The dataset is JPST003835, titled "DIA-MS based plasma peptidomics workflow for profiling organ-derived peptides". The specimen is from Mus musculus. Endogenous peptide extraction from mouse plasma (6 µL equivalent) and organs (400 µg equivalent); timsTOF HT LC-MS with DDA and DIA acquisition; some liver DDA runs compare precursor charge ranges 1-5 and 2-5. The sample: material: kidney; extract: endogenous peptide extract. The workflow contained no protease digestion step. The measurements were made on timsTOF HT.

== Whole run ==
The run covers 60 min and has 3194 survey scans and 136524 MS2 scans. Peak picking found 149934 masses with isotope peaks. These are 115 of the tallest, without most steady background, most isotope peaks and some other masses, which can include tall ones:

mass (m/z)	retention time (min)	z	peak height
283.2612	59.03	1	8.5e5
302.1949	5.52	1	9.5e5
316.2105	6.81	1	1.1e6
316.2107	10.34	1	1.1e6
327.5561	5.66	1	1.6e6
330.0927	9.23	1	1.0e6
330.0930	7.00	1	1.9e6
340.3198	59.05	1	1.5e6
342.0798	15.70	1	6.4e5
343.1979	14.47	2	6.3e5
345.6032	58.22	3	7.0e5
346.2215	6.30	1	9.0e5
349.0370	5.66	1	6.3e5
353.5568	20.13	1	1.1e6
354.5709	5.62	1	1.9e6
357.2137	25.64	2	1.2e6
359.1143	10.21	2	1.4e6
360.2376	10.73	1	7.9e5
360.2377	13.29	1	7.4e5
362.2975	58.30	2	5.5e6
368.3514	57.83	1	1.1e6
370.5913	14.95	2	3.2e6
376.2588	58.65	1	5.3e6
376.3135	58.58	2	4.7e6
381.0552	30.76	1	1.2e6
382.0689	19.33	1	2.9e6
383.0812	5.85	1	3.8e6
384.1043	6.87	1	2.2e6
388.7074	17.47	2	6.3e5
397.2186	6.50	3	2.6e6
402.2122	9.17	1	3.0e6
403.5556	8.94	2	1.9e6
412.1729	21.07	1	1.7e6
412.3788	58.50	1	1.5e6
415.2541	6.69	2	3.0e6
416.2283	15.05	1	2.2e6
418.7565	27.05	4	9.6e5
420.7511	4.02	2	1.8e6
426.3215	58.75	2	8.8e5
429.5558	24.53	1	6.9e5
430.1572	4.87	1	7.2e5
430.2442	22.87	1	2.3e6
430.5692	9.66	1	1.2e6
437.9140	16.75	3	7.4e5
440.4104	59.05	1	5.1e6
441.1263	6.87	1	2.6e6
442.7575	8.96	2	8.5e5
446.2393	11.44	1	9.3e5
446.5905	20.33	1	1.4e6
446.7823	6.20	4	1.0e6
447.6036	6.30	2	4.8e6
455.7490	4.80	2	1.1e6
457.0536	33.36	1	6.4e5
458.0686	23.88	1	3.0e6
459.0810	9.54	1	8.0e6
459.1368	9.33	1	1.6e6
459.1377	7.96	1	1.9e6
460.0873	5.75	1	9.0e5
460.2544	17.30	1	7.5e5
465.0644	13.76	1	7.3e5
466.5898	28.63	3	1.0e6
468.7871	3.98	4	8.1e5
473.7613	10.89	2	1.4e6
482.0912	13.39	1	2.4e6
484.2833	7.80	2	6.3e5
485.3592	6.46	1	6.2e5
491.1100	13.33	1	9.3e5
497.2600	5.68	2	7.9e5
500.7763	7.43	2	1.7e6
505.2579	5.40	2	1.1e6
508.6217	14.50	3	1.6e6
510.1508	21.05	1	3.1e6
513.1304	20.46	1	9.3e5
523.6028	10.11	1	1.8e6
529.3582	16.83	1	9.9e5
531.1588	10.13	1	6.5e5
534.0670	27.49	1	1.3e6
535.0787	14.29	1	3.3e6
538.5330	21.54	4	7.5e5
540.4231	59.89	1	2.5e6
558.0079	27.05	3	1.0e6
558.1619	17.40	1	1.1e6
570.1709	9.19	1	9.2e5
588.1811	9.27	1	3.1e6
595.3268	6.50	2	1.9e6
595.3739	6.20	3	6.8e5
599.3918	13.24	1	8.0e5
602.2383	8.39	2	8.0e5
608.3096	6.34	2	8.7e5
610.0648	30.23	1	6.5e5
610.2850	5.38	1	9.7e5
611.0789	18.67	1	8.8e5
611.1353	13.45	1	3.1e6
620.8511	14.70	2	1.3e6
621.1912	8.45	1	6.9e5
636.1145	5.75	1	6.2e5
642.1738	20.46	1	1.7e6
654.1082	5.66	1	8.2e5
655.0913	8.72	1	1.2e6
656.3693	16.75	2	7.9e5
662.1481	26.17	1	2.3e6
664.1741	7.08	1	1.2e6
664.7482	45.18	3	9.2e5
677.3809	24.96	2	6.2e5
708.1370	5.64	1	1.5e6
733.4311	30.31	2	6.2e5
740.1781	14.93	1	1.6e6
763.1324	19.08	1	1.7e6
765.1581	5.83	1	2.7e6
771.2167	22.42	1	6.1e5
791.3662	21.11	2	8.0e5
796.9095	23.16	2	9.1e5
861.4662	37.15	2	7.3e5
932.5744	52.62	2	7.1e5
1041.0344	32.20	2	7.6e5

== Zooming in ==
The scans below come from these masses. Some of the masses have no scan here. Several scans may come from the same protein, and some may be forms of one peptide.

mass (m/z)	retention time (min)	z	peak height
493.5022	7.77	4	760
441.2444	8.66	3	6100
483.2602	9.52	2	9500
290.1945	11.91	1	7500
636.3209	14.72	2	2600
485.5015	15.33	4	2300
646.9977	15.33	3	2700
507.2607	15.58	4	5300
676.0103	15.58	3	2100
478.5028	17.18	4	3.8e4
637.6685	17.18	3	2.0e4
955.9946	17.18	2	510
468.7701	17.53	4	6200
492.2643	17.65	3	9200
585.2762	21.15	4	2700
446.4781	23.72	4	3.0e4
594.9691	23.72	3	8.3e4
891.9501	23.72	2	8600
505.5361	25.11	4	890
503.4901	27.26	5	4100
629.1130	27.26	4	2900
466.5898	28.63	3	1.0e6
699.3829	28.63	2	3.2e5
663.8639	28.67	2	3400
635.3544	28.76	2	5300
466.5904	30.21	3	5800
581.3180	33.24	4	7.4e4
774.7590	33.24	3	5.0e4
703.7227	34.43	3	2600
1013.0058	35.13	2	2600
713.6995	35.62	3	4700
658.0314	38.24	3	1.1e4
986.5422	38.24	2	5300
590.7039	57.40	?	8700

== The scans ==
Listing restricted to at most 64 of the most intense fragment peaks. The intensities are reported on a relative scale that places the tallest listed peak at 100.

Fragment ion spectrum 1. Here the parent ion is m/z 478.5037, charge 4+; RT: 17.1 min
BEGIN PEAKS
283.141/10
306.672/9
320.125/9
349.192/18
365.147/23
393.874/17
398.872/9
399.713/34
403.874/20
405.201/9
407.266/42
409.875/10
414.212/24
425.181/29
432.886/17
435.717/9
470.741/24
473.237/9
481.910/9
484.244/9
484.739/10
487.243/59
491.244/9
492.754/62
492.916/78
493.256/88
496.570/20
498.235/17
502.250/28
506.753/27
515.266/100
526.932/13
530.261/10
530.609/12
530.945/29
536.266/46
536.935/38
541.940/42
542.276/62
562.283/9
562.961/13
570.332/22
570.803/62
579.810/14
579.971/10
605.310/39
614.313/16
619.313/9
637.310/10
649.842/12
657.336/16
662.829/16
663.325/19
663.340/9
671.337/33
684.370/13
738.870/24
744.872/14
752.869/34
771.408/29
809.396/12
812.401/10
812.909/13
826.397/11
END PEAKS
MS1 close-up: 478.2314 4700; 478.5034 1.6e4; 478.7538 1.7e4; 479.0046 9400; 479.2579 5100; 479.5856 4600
Assigned peaks: 365.147 -> int. SNY | 405.201 -> b7-NH3²⁺ | 407.266 -> y3 | 409.875 -> b10³⁺ | 425.181 -> int. NYF | 498.235 -> b4 | 502.250 -> b12³⁺ | 506.753 -> b8²⁺ | 562.283 -> b9-NH3²⁺ | 570.332 -> y4 | 570.803 -> b9²⁺ | 605.310 -> y14³⁺ | 614.313 -> b10²⁺ | 637.310 -> b5-NH3 | 662.829 -> b11-NH3²⁺ | 663.325 -> b11-NH3²⁺ M+1 | 671.337 -> b11²⁺ | 684.370 -> y5 | 752.869 -> b12²⁺ | 771.408 -> y6 | 809.396 -> b7-NH3 | 826.397 -> b13²⁺
Best match: PREDRATWKSNYFLK
Estimated probability: 99%

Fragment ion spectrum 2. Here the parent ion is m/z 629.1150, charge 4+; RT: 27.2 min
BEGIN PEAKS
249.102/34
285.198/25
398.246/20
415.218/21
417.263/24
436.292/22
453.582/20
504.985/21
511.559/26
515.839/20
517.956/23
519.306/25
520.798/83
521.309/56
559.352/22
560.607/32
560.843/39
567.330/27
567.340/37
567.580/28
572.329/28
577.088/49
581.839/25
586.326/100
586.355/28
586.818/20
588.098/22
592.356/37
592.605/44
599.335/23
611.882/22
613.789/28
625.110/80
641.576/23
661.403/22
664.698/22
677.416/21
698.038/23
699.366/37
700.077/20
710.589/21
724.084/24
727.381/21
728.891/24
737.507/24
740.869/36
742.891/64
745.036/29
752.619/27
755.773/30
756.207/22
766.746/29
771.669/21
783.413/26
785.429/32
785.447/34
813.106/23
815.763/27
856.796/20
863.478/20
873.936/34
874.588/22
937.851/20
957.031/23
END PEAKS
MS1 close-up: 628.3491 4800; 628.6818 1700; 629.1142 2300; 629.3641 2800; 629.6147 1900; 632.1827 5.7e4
Assigned peaks: 520.798 -> b9²⁺ | 586.326 -> b10²⁺ | 699.366 -> b12²⁺ | 742.891 -> b13²⁺ | 755.773 -> b20³⁺ | 863.478 -> b15²⁺
Best match: RLPRPPPPEMPESLKKKLGLTE
Estimated probability: 90%

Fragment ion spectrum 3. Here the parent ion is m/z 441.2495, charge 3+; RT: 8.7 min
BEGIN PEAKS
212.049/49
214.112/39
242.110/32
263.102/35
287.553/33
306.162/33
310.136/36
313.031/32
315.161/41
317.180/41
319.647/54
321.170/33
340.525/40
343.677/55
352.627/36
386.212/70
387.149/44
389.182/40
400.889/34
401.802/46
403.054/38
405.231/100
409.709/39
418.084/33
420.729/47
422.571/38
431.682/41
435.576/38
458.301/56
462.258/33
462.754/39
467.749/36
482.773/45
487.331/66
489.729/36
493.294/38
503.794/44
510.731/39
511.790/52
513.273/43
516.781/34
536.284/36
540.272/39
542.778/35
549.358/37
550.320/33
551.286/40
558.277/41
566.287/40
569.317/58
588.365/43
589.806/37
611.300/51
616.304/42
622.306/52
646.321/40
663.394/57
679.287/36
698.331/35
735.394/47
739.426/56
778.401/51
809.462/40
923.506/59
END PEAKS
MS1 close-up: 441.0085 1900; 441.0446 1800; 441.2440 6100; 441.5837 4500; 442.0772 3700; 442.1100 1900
Assigned peaks: 321.170 -> b7²⁺ | 405.231 -> y9²⁺ | 435.576 -> precursor-NH3³⁺ | 462.258 -> y10²⁺ | 487.331 -> y5 | 511.790 -> y11²⁺ | 513.273 -> b5 | 809.462 -> y9 | 923.506 -> y10
Best match: GKNVNAGGHKLGLG
Estimated probability: 90%

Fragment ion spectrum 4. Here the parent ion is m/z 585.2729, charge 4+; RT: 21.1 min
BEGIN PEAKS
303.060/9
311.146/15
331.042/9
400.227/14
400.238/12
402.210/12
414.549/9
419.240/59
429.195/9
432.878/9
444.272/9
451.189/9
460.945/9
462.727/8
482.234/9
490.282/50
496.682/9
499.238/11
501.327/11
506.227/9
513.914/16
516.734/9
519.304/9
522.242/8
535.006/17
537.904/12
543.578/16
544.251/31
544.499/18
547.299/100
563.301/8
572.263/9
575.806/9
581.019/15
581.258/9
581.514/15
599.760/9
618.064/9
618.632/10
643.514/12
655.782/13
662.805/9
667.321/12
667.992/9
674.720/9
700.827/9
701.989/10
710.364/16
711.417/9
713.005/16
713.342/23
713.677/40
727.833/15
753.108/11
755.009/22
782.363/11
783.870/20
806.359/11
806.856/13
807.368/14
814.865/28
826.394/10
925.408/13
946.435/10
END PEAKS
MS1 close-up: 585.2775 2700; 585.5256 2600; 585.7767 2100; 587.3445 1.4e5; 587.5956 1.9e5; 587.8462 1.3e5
Assigned peaks: 311.146 -> a3 | 402.210 -> y3-NH3 | 419.240 -> y3 | 490.282 -> y4 | 535.006 -> y17⁴⁺ | 543.578 -> b13³⁺ | 547.299 -> y5 | 581.019 -> precursor-NH3⁴⁺ | 662.805 -> y11²⁺ | 667.321 -> y16³⁺ | 710.364 -> y6 | 713.005 -> y17³⁺ | 713.342 -> y17³⁺ M+1 | 713.677 -> y17³⁺ M+2 | 783.870 -> y13²⁺ | 806.359 -> b13-NH3²⁺ | 806.856 -> b13-NH3²⁺ M+1 | 807.368 -> y7-H2O | 814.865 -> b13²⁺
Best match: SNHRYNIERMPDDYGAPRF
Estimated probability: 90%

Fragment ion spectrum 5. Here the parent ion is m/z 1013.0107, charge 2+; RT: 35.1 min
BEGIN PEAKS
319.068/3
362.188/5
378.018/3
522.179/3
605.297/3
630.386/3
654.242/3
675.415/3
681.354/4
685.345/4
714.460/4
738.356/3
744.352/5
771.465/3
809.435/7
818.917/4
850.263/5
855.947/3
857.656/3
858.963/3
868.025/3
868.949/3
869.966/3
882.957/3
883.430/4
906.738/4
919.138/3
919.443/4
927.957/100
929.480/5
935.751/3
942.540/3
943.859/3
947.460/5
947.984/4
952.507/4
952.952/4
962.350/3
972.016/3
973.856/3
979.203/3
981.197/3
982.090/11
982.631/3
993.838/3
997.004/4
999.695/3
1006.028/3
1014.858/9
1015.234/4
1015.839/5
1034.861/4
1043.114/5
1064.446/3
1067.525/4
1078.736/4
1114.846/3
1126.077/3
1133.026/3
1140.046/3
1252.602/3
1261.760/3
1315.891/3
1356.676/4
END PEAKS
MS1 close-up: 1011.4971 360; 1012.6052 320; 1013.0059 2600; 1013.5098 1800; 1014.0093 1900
Assigned peaks: 362.188 -> y3 | 681.354 -> y6 | 744.352 -> b7 | 919.443 -> y16-NH3²⁺ | 927.957 -> y16²⁺ | 947.460 -> b17²⁺ | 1067.525 -> y9
Best match: GLPPSYETIKEEYGVTEL
Estimated probability: 90%

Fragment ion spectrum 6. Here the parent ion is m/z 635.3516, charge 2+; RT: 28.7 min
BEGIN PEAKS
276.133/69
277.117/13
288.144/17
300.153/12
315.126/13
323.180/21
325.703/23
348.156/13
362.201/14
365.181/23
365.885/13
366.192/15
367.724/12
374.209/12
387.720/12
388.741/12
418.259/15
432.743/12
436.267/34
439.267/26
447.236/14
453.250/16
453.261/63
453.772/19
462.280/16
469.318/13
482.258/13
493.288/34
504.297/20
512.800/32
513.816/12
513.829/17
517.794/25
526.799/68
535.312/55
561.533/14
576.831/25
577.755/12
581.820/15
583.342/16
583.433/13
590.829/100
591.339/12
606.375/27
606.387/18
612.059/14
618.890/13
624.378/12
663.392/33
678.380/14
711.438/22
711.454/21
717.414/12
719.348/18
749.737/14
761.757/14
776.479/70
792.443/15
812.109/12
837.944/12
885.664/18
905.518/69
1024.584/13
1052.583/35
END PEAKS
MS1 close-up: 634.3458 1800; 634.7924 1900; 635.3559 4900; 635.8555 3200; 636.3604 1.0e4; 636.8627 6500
Assigned peaks: 276.133 -> int. FQ | 277.117 -> int. EF | 300.153 -> int. GLE | 323.180 -> b3 | 348.156 -> y3-NH3 | 365.181 -> y3 | 388.741 -> b8²⁺ | 418.259 -> b4-H2O | 436.267 -> b4 | 453.261 -> b9²⁺ | 493.288 -> b5 | 517.794 -> b10-H2O²⁺ | 526.799 -> b10²⁺ | 581.820 -> b11-H2O²⁺ | 590.829 -> b11²⁺ | 606.375 -> b6 | 663.392 -> b7 | 776.479 -> b8 | 905.518 -> b9 | 1052.583 -> b10
Best match: GHKLGLGLEFQA
Estimated probability: 99%

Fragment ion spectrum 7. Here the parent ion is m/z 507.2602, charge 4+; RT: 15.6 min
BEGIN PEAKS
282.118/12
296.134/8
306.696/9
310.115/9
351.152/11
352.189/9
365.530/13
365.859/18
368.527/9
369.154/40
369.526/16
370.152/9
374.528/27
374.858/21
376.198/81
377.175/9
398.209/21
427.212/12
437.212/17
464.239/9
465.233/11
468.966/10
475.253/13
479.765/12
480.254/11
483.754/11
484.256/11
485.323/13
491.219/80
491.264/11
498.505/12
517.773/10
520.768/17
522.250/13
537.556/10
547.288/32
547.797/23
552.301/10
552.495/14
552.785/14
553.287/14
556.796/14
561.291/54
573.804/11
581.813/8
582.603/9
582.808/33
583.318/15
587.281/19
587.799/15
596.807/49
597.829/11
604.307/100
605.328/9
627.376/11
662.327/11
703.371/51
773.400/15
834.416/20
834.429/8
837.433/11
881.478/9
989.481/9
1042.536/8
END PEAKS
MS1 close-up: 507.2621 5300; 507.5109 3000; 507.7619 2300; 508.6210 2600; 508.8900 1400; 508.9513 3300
Assigned peaks: 282.118 -> b3 | 296.134 -> int. SHA | 352.189 -> y6²⁺ | 369.154 -> b4 | 374.528 -> b11³⁺ | 376.198 -> y3 | 398.209 -> b12³⁺ | 483.754 -> b10-H2O²⁺ | 484.256 -> b10-H2O²⁺ M+1 | 491.219 -> y4 | 552.785 -> b11-NH3²⁺ | 553.287 -> y15³⁺ | 561.291 -> b11²⁺ | 587.281 -> y5-NH3 | 587.799 -> b12-H2O²⁺ | 596.807 -> b12²⁺ | 604.307 -> y5 | 662.327 -> b13²⁺ | 703.371 -> y6 | 834.416 -> y7
Best match: SGHSLKSSLSHAMVIDSRN
Estimated probability: 90%

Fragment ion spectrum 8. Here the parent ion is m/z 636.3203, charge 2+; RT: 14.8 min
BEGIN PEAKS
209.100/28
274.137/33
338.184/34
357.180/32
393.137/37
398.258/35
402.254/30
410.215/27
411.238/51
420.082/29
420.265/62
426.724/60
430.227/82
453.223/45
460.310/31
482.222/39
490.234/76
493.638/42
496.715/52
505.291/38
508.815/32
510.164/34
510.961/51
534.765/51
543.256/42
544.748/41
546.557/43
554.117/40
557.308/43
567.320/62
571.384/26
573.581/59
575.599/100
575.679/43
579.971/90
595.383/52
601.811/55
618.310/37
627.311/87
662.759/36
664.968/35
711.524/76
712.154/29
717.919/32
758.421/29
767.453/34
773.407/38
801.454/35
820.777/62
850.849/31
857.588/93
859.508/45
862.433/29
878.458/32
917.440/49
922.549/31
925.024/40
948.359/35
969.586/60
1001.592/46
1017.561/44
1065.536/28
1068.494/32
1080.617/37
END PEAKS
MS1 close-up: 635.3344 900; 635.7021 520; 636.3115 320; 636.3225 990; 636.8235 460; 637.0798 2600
Assigned peaks: no ion series assigned
Best match: no reliable match

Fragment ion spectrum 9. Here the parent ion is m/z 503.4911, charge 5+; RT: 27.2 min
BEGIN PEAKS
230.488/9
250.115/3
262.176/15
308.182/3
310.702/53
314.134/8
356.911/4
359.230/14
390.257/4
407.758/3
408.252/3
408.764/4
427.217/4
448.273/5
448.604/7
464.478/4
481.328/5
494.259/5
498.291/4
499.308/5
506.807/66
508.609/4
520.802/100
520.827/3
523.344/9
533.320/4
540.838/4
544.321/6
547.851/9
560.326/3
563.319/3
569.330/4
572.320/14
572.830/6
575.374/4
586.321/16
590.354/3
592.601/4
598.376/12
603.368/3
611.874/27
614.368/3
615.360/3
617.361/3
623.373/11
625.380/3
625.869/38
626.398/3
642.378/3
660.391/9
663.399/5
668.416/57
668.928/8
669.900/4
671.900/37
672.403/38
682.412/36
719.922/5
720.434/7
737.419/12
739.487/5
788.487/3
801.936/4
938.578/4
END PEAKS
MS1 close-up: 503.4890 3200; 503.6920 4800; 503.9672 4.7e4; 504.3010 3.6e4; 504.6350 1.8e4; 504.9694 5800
Assigned peaks: 262.176 -> b4²⁺ | 310.702 -> b5²⁺ | 314.134 -> int. PES | 359.230 -> b6²⁺ | 407.758 -> b7²⁺ | 427.217 -> int. PESL | 448.273 -> y12³⁺ | 448.604 -> y12³⁺ M+1 | 520.802 -> b9²⁺ | 523.344 -> b4 | 586.321 -> b10²⁺ | 603.368 -> b5-NH3 | 614.368 -> y11-H2O²⁺ | 623.373 -> y11²⁺ | 642.378 -> y6-H2O | 660.391 -> y6 | 671.900 -> y12²⁺ | 672.403 -> y12²⁺ M+1 | 737.419 -> y13²⁺ | 788.487 -> y7 | 801.936 -> y14²⁺
Best match: RLPRPPPPEMPESLKKKLGLTE
Estimated probability: 90%

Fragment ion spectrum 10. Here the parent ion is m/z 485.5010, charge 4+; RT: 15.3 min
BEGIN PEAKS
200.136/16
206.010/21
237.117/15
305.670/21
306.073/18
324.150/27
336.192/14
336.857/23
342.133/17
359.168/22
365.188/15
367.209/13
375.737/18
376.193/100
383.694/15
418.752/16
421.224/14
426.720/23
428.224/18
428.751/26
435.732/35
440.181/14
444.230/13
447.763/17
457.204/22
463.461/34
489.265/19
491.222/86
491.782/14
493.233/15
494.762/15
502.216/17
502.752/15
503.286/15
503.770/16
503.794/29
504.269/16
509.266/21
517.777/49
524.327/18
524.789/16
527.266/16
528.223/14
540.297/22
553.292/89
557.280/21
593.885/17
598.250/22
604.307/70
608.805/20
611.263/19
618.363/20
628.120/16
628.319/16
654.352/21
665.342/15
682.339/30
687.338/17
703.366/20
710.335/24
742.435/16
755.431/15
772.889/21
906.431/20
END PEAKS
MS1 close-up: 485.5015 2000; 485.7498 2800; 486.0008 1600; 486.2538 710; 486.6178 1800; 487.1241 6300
Relative to scan 7, this peptide measures about 87.04 Da lighter. Shared peaks include scan 7's y3, y4, y5 and y6. Moved by the same mass, divided by the ion's charge: scan 7's b11²⁺ to 517.777 (b10²⁺ here), b12²⁺ to 553.292 (b11²⁺ here).
Assigned peaks: 305.670 -> b6²⁺ | 359.168 -> y3-NH3 | 376.193 -> y3 | 444.230 -> y8-H2O²⁺ | 491.222 -> y4 | 509.266 -> b10-NH3²⁺ | 517.777 -> b10²⁺ | 553.292 -> b11²⁺ | 604.307 -> y5 | 665.342 -> y12²⁺ | 703.366 -> y6 | 772.889 -> y14²⁺
Best match: GHSLKSSLSHAMVIDSRN
Estimated probability: 90%

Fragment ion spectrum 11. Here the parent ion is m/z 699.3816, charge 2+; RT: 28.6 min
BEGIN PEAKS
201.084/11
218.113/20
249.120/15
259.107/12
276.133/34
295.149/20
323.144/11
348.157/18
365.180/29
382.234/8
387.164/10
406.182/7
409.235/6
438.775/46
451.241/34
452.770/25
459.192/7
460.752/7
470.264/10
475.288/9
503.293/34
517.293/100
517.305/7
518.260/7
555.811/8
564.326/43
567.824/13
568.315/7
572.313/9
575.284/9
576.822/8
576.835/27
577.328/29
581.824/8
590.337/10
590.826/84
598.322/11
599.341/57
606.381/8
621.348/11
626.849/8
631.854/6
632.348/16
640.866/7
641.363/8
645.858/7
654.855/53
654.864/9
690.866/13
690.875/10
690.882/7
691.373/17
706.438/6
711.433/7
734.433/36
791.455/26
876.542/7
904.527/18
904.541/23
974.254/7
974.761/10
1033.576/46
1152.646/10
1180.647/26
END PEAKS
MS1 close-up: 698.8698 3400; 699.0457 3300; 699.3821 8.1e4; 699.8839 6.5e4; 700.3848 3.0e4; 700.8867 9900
Relative to scan 6, this peptide measures about 128.06 Da heavier. Recurring here: that scan's y3. Moved by the same mass: that scan's b3 to 451.241 (b5 here), b4 to 564.326 (b6 here), b5 to 621.348 (b7 here), b6 to 734.433 (b8 here), b7 to 791.455 (b9 here).
Assigned peaks: 201.084 -> y2-NH3 | 218.113 -> y2 | 276.133 -> int. FQ | 295.149 -> a4 | 323.144 -> b4 | 348.157 -> y3-NH3 | 365.180 -> y3 | 451.241 -> b5 | 452.770 -> b10²⁺ | 517.293 -> b11²⁺ | 518.260 -> int. LEFQ | 564.326 -> b6 | 581.824 -> b12-H2O²⁺ | 590.826 -> b12²⁺ | 598.322 -> y11-NH3²⁺ | 621.348 -> b7 | 645.858 -> b13-H2O²⁺ | 654.855 -> b13²⁺ | 690.866 -> precursor-NH3²⁺ | 691.373 -> precursor-NH3²⁺ M+1 | 706.438 -> a8 | 734.433 -> b8 | 791.455 -> b9 | 876.542 -> a10 | 904.541 -> b10 | 1033.576 -> b11 | 1152.646 -> a12 | 1180.647 -> b12
Best match: AGGHKLGLGLEFQA
Estimated probability: 99%

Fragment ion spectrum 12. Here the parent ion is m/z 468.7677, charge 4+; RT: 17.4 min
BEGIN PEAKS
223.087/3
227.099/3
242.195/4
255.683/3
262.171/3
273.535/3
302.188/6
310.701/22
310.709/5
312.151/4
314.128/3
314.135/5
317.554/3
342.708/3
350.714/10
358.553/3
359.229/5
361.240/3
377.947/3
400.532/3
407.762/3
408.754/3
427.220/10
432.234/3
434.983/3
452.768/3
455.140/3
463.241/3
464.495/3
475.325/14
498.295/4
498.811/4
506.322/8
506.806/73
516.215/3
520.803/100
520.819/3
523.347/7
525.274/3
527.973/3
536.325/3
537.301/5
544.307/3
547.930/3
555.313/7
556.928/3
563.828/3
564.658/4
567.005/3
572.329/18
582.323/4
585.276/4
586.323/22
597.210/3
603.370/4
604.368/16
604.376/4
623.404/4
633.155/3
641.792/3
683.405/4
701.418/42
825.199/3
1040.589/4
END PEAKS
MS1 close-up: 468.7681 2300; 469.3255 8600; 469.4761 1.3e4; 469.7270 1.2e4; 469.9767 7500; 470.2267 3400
Against scan 9, this peptide measures about 641.38 Da lighter. The peaks in common include scan 9's b4, b5²⁺, b6²⁺, b7²⁺, b9²⁺ and b10²⁺.
Assigned peaks: 242.195 -> a2 | 302.188 -> b5-NH3²⁺ | 310.701 -> b5²⁺ | 314.135 -> int. PES | 350.714 -> b6-NH3²⁺ | 359.229 -> b6²⁺ | 407.762 -> b7²⁺ | 427.220 -> int. PESL | 475.325 -> y4 | 506.322 -> b4-NH3 | 520.803 -> b9²⁺ | 523.347 -> b4 | 555.313 -> int. PESLK | 586.323 -> b10²⁺ | 603.370 -> b5-NH3 | 604.368 -> y5 | 683.405 -> y6-H2O | 701.418 -> y6 | 1040.589 -> b9
Best match: RLPRPPPPEMPESLKK
Estimated probability: 99%

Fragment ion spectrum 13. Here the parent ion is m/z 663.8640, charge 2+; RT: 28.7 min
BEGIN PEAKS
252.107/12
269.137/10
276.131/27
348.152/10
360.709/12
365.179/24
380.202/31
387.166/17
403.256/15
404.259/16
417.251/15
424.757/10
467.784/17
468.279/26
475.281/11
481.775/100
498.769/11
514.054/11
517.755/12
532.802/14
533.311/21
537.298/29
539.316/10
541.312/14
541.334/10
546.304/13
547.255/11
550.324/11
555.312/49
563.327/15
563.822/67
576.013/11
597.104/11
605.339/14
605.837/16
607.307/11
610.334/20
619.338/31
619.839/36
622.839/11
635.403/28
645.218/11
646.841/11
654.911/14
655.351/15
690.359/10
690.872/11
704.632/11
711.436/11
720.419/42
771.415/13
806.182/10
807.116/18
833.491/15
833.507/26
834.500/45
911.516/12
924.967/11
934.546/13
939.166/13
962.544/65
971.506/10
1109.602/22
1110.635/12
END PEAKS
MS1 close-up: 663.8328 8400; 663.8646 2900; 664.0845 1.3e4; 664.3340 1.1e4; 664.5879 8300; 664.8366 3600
Relative to scan 6, the neutral mass is about 57.02 Da heavier. Shared peaks include scan 6's y3. Shifted by that mass, divided by the ion's charge: that scan's b3 to 380.202 (b4 here), b7 to 720.419 (b8 here), b8 to 833.507 (b9 here), b8²⁺ to 417.251 (b9²⁺ here), b9 to 962.544 (b10 here).
Assigned peaks: 252.107 -> b3 | 276.131 -> int. FQ | 348.152 -> y3-NH3 | 360.709 -> b8²⁺ | 365.179 -> y3 | 380.202 -> b4 | 417.251 -> b9²⁺ | 475.281 -> b5-H2O | 481.775 -> b10²⁺ | 546.304 -> b11-H2O²⁺ | 555.312 -> b11²⁺ | 607.307 -> y5 | 610.334 -> b12-H2O²⁺ | 619.338 -> b12²⁺ | 619.839 -> b12²⁺ M+1 | 655.351 -> precursor-NH3²⁺ | 720.419 -> b8 | 833.507 -> b9 | 934.546 -> a10 | 962.544 -> b10 | 1109.602 -> b11
Best match: GGHKLGLGLEFQA
Estimated probability: 99%

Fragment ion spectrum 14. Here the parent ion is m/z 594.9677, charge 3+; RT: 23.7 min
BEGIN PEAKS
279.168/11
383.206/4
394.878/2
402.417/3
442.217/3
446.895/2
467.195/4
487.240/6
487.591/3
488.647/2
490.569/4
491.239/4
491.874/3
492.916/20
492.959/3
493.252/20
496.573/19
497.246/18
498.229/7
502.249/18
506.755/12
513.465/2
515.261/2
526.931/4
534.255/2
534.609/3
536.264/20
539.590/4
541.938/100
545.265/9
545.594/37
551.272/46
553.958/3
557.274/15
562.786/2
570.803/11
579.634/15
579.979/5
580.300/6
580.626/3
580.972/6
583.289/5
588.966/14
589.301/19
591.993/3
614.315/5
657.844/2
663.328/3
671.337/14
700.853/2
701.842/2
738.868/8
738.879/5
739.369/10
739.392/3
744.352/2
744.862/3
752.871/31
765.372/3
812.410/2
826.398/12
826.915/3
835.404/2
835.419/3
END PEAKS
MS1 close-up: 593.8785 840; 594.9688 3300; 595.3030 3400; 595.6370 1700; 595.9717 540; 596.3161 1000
Relative to scan 1, this peptide measures about 128.10 Da lighter. Shared peaks include that scan's b4, b8²⁺, b9²⁺, b10²⁺, b11²⁺, b12²⁺ and b13²⁺. Moved by the same mass: scan 1's y3 to 279.168 (y2 here).
Assigned peaks: 279.168 -> y2 | 383.206 -> b3 | 498.229 -> b4 | 506.755 -> b8²⁺ | 570.803 -> b9²⁺ | 588.966 -> precursor-H2O³⁺ | 589.301 -> precursor-NH3³⁺ | 614.315 -> b10²⁺ | 671.337 -> b11²⁺ | 700.853 -> y11²⁺ | 744.352 -> b12-NH3²⁺ | 752.871 -> b12²⁺ | 765.372 -> y12²⁺ | 826.398 -> b13²⁺
Best match: PREDRATWKSNYFL
Estimated probability: 99%

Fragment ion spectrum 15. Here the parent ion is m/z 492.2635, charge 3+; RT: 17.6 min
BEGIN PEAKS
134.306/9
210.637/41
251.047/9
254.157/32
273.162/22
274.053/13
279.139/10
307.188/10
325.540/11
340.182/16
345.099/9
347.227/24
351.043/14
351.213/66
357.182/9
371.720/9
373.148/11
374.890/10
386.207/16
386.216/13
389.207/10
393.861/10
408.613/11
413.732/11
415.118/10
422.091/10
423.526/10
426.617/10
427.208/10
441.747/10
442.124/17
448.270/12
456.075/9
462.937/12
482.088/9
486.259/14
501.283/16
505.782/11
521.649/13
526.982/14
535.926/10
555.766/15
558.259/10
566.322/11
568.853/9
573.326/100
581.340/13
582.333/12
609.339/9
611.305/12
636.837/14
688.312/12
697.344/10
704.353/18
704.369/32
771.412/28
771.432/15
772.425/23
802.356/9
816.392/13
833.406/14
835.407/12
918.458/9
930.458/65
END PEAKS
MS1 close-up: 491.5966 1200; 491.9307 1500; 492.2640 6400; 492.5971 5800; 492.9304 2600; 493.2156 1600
Assigned peaks: 254.157 -> b2 | 273.162 -> b5²⁺ | 347.227 -> y3 | 351.213 -> b3 | 386.207 -> b7²⁺ | 448.270 -> b4 | 486.259 -> precursor-H2O³⁺ | 555.766 -> b10-H2O²⁺ | 573.326 -> y5 | 611.305 -> y11²⁺ | 704.369 -> y6 | 771.412 -> b7 | 816.392 -> y7-NH3 | 833.406 -> y7 | 930.458 -> y8
Best match: PRPPPPEMPESLK
Estimated probability: 99%

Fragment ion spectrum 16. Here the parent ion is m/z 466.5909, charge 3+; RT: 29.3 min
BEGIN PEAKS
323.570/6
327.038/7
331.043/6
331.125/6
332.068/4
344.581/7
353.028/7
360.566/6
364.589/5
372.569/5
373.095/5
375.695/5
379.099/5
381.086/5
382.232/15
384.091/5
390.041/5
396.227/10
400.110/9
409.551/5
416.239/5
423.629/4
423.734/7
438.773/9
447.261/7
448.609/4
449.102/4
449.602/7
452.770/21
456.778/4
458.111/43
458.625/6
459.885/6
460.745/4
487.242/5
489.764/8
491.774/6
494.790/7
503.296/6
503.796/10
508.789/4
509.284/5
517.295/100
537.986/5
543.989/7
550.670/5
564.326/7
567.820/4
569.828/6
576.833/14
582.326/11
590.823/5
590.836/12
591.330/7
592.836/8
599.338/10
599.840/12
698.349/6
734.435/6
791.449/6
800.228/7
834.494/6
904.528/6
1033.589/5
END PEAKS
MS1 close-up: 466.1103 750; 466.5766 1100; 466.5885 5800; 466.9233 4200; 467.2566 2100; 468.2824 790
The same neutral mass as scan 11, at another charge. Recurring here: scan 11's b6, b8, b9, b10, b10²⁺, b11, b11²⁺ and b12²⁺.
Assigned peaks: 396.227 -> b9²⁺ | 452.770 -> b10²⁺ | 508.789 -> b11-NH3²⁺ | 517.295 -> b11²⁺ | 564.326 -> b6 | 590.823 -> b12²⁺ | 734.435 -> b8 | 791.449 -> b9 | 904.528 -> b10 | 1033.589 -> b11
Best match: AGGHKLGLGLEFQA
Estimated probability: 90%

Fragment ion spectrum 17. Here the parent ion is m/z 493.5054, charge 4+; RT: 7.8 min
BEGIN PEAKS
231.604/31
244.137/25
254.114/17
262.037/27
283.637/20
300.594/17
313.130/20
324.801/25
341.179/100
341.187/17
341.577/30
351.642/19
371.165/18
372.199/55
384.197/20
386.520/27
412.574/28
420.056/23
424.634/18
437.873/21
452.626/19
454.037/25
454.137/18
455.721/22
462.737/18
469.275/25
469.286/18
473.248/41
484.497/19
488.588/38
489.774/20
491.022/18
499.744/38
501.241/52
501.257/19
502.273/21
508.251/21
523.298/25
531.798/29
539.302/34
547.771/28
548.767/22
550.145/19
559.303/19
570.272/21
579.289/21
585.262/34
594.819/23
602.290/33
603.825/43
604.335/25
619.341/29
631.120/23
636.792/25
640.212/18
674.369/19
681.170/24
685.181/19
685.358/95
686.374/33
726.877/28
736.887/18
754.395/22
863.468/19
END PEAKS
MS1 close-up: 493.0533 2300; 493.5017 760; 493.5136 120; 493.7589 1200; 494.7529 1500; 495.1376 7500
Assigned peaks: 244.137 -> b2 | 341.179 -> y3 | 372.199 -> b3 | 469.275 -> y4 | 473.248 -> a4 | 501.241 -> b4 | 523.298 -> int. KHEK | 539.302 -> y9²⁺ | 585.262 -> b5-NH3 | 594.819 -> y10-H2O²⁺ | 602.290 -> b5 | 603.825 -> y10²⁺ | 685.358 -> y11²⁺ | 726.877 -> y12-H2O²⁺ | 863.468 -> y7
Best match: RSQETYETLKHEKPPQ
Estimated probability: 99%

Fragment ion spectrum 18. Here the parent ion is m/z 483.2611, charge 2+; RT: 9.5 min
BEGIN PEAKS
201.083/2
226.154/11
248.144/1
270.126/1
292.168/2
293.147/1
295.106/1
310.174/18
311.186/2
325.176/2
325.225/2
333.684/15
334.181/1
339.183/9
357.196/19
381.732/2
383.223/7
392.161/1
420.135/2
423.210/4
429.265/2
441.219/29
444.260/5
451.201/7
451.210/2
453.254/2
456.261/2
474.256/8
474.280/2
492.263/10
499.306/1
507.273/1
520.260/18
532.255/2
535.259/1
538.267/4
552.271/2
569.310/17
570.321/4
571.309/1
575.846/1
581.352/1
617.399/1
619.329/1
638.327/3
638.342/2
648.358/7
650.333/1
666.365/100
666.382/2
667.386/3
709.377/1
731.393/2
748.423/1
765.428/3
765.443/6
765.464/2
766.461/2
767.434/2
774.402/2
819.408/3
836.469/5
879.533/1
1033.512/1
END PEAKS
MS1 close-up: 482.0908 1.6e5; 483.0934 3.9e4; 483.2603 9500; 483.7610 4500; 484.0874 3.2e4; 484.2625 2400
Assigned peaks: 226.154 -> int. PK | 292.168 -> y2-H2O | 293.147 -> y2-NH3 | 310.174 -> y2 | 325.176 -> y5-NH3²⁺ | 325.225 -> int. VPK | 333.684 -> y5²⁺ | 357.196 -> int. PKM | 383.223 -> y6²⁺ | 441.219 -> y3 | 456.261 -> int. VPKM | 474.256 -> precursor-H2O²⁺ | 520.260 -> int. PKMY | 569.310 -> y4 | 638.327 -> b6-H2O | 666.365 -> y5 | 765.428 -> y6 | 819.408 -> b7 | 836.469 -> y7
Best match: EAVPKMYK
Estimated probability: 99%

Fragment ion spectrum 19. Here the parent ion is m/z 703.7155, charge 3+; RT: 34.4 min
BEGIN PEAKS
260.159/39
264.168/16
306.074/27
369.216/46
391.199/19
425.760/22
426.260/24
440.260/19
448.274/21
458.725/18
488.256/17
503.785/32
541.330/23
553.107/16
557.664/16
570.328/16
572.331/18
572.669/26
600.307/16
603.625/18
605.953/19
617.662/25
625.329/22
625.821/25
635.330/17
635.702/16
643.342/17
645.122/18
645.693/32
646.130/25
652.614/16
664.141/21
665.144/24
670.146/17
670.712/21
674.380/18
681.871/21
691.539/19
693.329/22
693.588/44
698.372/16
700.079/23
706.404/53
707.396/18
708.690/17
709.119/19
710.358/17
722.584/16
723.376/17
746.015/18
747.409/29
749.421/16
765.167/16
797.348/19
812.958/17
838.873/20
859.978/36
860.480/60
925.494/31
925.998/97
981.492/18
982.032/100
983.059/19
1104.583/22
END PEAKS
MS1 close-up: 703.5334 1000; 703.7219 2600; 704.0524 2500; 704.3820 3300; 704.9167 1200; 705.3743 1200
Assigned peaks: 260.159 -> y2 | 391.199 -> y3 | 488.256 -> int. KDIM | 503.785 -> b9²⁺ | 625.329 -> b11²⁺ | 681.871 -> b12²⁺ | 747.409 -> y6 | 859.978 -> b15²⁺ | 860.480 -> y7 | 925.494 -> b16²⁺ | 982.032 -> b17²⁺
Best match: HAVKDTILQENLKDIMLQ
Estimated probability: 90%

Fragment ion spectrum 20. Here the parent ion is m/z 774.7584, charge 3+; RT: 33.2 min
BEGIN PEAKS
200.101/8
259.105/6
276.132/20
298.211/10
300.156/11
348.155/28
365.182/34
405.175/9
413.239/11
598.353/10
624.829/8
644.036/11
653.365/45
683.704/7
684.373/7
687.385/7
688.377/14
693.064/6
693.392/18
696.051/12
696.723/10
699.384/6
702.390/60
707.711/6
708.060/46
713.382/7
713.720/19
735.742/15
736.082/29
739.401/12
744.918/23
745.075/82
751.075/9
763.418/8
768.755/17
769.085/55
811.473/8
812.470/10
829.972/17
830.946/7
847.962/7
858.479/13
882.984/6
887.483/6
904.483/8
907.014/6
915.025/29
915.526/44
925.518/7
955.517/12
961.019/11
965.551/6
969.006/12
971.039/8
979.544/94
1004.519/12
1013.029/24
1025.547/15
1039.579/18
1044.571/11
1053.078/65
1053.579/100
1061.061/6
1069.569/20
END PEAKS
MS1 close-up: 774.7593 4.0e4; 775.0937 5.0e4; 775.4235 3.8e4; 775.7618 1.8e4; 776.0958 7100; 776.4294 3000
Against scan 16, this peptide measures about 924.50 Da heavier. Shifted by that mass, divided by the ion's charge: that scan's b9²⁺ to 858.479 (b18²⁺ here), b10²⁺ to 915.025 (b19²⁺ here), b11²⁺ to 979.544 (b20²⁺ here), b12²⁺ to 1053.078 (b21²⁺ here).
Assigned peaks: 276.132 -> int. FQ | 298.211 -> b3 | 300.156 -> int. GLE | 348.155 -> y3-NH3 | 365.182 -> y3 | 405.175 -> int. EFQ | 413.239 -> b4 | 598.353 -> b6 | 688.377 -> b14²⁺ | 699.384 -> y14²⁺ | 713.382 -> y21³⁺ | 744.918 -> b15²⁺ | 751.075 -> y22³⁺ | 768.755 -> precursor-H2O³⁺ | 769.085 -> precursor-NH3³⁺ | 811.473 -> b8 | 829.972 -> b17²⁺ | 858.479 -> b18²⁺ | 915.025 -> b19²⁺ | 915.526 -> b19²⁺ M+1 | 925.518 -> b9 | 955.517 -> y19²⁺ | 971.039 -> b20-NH3²⁺ | 979.544 -> b20²⁺ | 1004.519 -> y20-NH3²⁺ | 1013.029 -> y20²⁺ | 1044.571 -> b21-NH3²⁺ | 1053.078 -> b21²⁺ | 1053.579 -> b11 | 1061.061 -> y21-NH3²⁺ | 1069.569 -> y21²⁺
Best match: ALLDGKNVNAGGHKLGLGLEFQA
Estimated probability: 99%

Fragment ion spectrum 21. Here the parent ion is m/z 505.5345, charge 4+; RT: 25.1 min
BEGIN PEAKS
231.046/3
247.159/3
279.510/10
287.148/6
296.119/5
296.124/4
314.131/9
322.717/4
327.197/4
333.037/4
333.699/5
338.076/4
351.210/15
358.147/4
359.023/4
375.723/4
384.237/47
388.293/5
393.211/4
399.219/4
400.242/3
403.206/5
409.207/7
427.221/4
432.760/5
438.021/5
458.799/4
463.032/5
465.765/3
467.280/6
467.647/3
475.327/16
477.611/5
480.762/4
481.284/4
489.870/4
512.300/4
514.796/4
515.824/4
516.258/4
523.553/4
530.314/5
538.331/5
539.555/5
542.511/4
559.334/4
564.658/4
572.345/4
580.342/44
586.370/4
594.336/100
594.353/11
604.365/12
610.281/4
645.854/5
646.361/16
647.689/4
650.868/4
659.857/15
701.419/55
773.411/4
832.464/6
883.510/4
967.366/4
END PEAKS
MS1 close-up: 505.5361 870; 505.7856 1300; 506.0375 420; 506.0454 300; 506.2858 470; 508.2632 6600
Against scan 12, the neutral mass is about 147.07 Da heavier. Shared peaks include that scan's y4, y5 and y6. Moved by the same mass, divided by the ion's charge: that scan's b5²⁺ to 384.237 (b6²⁺ here), b6²⁺ to 432.760 (b7²⁺ here), b7²⁺ to 481.284 (b8²⁺ here), b9²⁺ to 594.336 (b10²⁺ here), b10²⁺ to 659.857 (b11²⁺ here).
Assigned peaks: 287.148 -> b2-NH3 | 327.197 -> b5-NH3²⁺ | 351.210 -> y6²⁺ | 375.723 -> b6-NH3²⁺ | 384.237 -> b6²⁺ | 388.293 -> y3 | 400.242 -> b3-NH3 | 427.221 -> int. PESL | 432.760 -> b7²⁺ | 475.327 -> y4 | 481.284 -> b8²⁺ | 594.336 -> b10²⁺ | 604.365 -> y5 | 659.857 -> b11²⁺ | 701.419 -> y6 | 832.464 -> y7
Best match: FRLPRPPPPEMPESLKK
Estimated probability: 99%

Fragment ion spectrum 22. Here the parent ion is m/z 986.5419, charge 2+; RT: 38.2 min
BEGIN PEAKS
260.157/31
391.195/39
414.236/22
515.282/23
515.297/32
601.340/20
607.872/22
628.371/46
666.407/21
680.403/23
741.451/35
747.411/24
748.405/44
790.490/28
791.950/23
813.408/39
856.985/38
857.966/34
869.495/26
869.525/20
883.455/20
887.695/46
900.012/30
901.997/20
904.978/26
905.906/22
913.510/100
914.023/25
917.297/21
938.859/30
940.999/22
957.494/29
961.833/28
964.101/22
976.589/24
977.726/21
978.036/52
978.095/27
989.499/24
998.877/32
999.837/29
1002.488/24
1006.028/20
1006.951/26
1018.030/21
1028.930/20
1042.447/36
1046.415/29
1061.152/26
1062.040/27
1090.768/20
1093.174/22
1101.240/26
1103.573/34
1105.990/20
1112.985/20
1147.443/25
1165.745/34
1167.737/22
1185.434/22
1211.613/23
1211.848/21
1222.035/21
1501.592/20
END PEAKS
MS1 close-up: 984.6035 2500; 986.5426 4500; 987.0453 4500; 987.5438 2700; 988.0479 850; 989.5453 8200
Compared with scan 19, the neutral mass is about 137.06 Da lighter. The peaks in common include scan 19's y2, y3 and y6. Shifted by that mass, divided by the ion's charge: that scan's b17²⁺ to 913.510 (b16²⁺ here).
Assigned peaks: 260.157 -> y2 | 391.195 -> y3 | 414.236 -> b4 | 515.282 -> b5 | 628.371 -> b6 | 741.451 -> b7 | 747.411 -> y6 | 869.495 -> b8 | 904.978 -> b16-NH3²⁺ | 913.510 -> b16²⁺ | 957.494 -> y8-NH3 | 978.036 -> precursor-NH3²⁺ | 1103.573 -> y9
Best match: AVKDTILQENLKDIMLQ
Estimated probability: 99%

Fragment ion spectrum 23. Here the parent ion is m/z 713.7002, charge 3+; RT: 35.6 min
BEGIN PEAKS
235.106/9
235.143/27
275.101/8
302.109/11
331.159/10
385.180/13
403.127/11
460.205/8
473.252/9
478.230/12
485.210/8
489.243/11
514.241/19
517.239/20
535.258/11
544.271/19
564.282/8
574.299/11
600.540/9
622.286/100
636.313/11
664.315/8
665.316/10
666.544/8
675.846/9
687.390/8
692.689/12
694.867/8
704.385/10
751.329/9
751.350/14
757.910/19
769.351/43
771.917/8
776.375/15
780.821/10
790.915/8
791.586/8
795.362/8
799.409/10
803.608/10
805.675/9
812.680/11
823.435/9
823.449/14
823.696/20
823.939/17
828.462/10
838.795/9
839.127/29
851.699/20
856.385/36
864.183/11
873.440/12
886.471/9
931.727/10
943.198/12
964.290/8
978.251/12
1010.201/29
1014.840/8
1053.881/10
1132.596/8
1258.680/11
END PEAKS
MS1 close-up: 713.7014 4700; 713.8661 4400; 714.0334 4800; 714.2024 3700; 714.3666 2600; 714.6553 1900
Assigned peaks: no ion series assigned
Best match: unknown

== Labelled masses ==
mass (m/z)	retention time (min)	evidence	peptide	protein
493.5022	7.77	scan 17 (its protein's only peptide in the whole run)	RSQETYETLKHEKPPQ	Fcer1g (rests on one peptide)
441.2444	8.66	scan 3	GKNVNAGGHKLGLG	Vdac1
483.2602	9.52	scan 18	EAVPKMYK	Slc25a3
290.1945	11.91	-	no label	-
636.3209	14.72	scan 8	no label	-
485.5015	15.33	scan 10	GHSLKSSLSHAMVIDSRN	Samm50
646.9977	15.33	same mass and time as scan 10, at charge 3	GHSLKSSLSHAMVIDSRN	Samm50
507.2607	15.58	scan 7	SGHSLKSSLSHAMVIDSRN	Samm50
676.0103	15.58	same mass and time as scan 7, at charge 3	SGHSLKSSLSHAMVIDSRN	Samm50
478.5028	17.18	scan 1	PREDRATWKSNYFLK	Rplp0
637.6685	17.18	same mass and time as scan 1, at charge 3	PREDRATWKSNYFLK	Rplp0
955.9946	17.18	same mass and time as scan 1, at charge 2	PREDRATWKSNYFLK	Rplp0
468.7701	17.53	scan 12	RLPRPPPPEMPESLKK	Slc25a3
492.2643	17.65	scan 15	PRPPPPEMPESLK	Slc25a3
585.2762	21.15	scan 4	SNHRYNIERMPDDYGAPRF	Fcf1
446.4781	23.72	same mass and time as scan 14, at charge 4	PREDRATWKSNYFL	Rplp0
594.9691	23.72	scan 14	PREDRATWKSNYFL	Rplp0
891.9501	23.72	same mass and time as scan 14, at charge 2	PREDRATWKSNYFL	Rplp0
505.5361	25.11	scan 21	FRLPRPPPPEMPESLKK	Slc25a3
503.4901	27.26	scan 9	RLPRPPPPEMPESLKKKLGLTE	Slc25a3
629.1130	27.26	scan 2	RLPRPPPPEMPESLKKKLGLTE	Slc25a3
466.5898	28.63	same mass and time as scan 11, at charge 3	AGGHKLGLGLEFQA	Vdac1
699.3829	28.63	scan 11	AGGHKLGLGLEFQA	Vdac1
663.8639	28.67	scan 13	GGHKLGLGLEFQA	Vdac1
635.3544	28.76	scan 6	GHKLGLGLEFQA	Vdac1
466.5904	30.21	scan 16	AGGHKLGLGLEFQA	Vdac1
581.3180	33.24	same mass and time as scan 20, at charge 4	ALLDGKNVNAGGHKLGLGLEFQA	Vdac1
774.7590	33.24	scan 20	ALLDGKNVNAGGHKLGLGLEFQA	Vdac1
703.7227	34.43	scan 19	HAVKDTILQENLKDIMLQ	Gna12
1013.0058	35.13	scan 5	GLPPSYETIKEEYGVTEL	Ifitm2
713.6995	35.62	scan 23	no label	-
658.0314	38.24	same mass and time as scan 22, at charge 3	AVKDTILQENLKDIMLQ	Gna12
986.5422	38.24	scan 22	AVKDTILQENLKDIMLQ	Gna12
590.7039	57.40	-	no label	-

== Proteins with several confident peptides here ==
- Scans 1 and 14: 2 peptides of Large ribosomal subunit protein uL10 (Rplp0, P14869). These scans cover residues 2-16 of its 317 residues.
- Scans 2, 9, 12, 15, 18 and 21: 5 peptides of Solute carrier family 25 member 3 (Slc25a3, Q8VEM8). These scans cover residues 197-204 and 335-357 of its 357 residues.
- Scans 3, 6, 11, 13, 16 and 20: 5 peptides of Non-selective voltage-gated ion channel VDAC1 (Vdac1, Q60932). These scans cover residues 274-296 of its 296 residues.
- Scans 7 and 10: 2 peptides of Sorting and assembly machinery component 50 homolog (Samm50, Q8BGH2). These scans cover residues 250-268 of its 469 residues.
- Scans 19 and 22: 2 peptides of Guanine nucleotide-binding protein subunit alpha-12 (Gna12, P27600). These scans cover residues 362-379 of its 379 residues.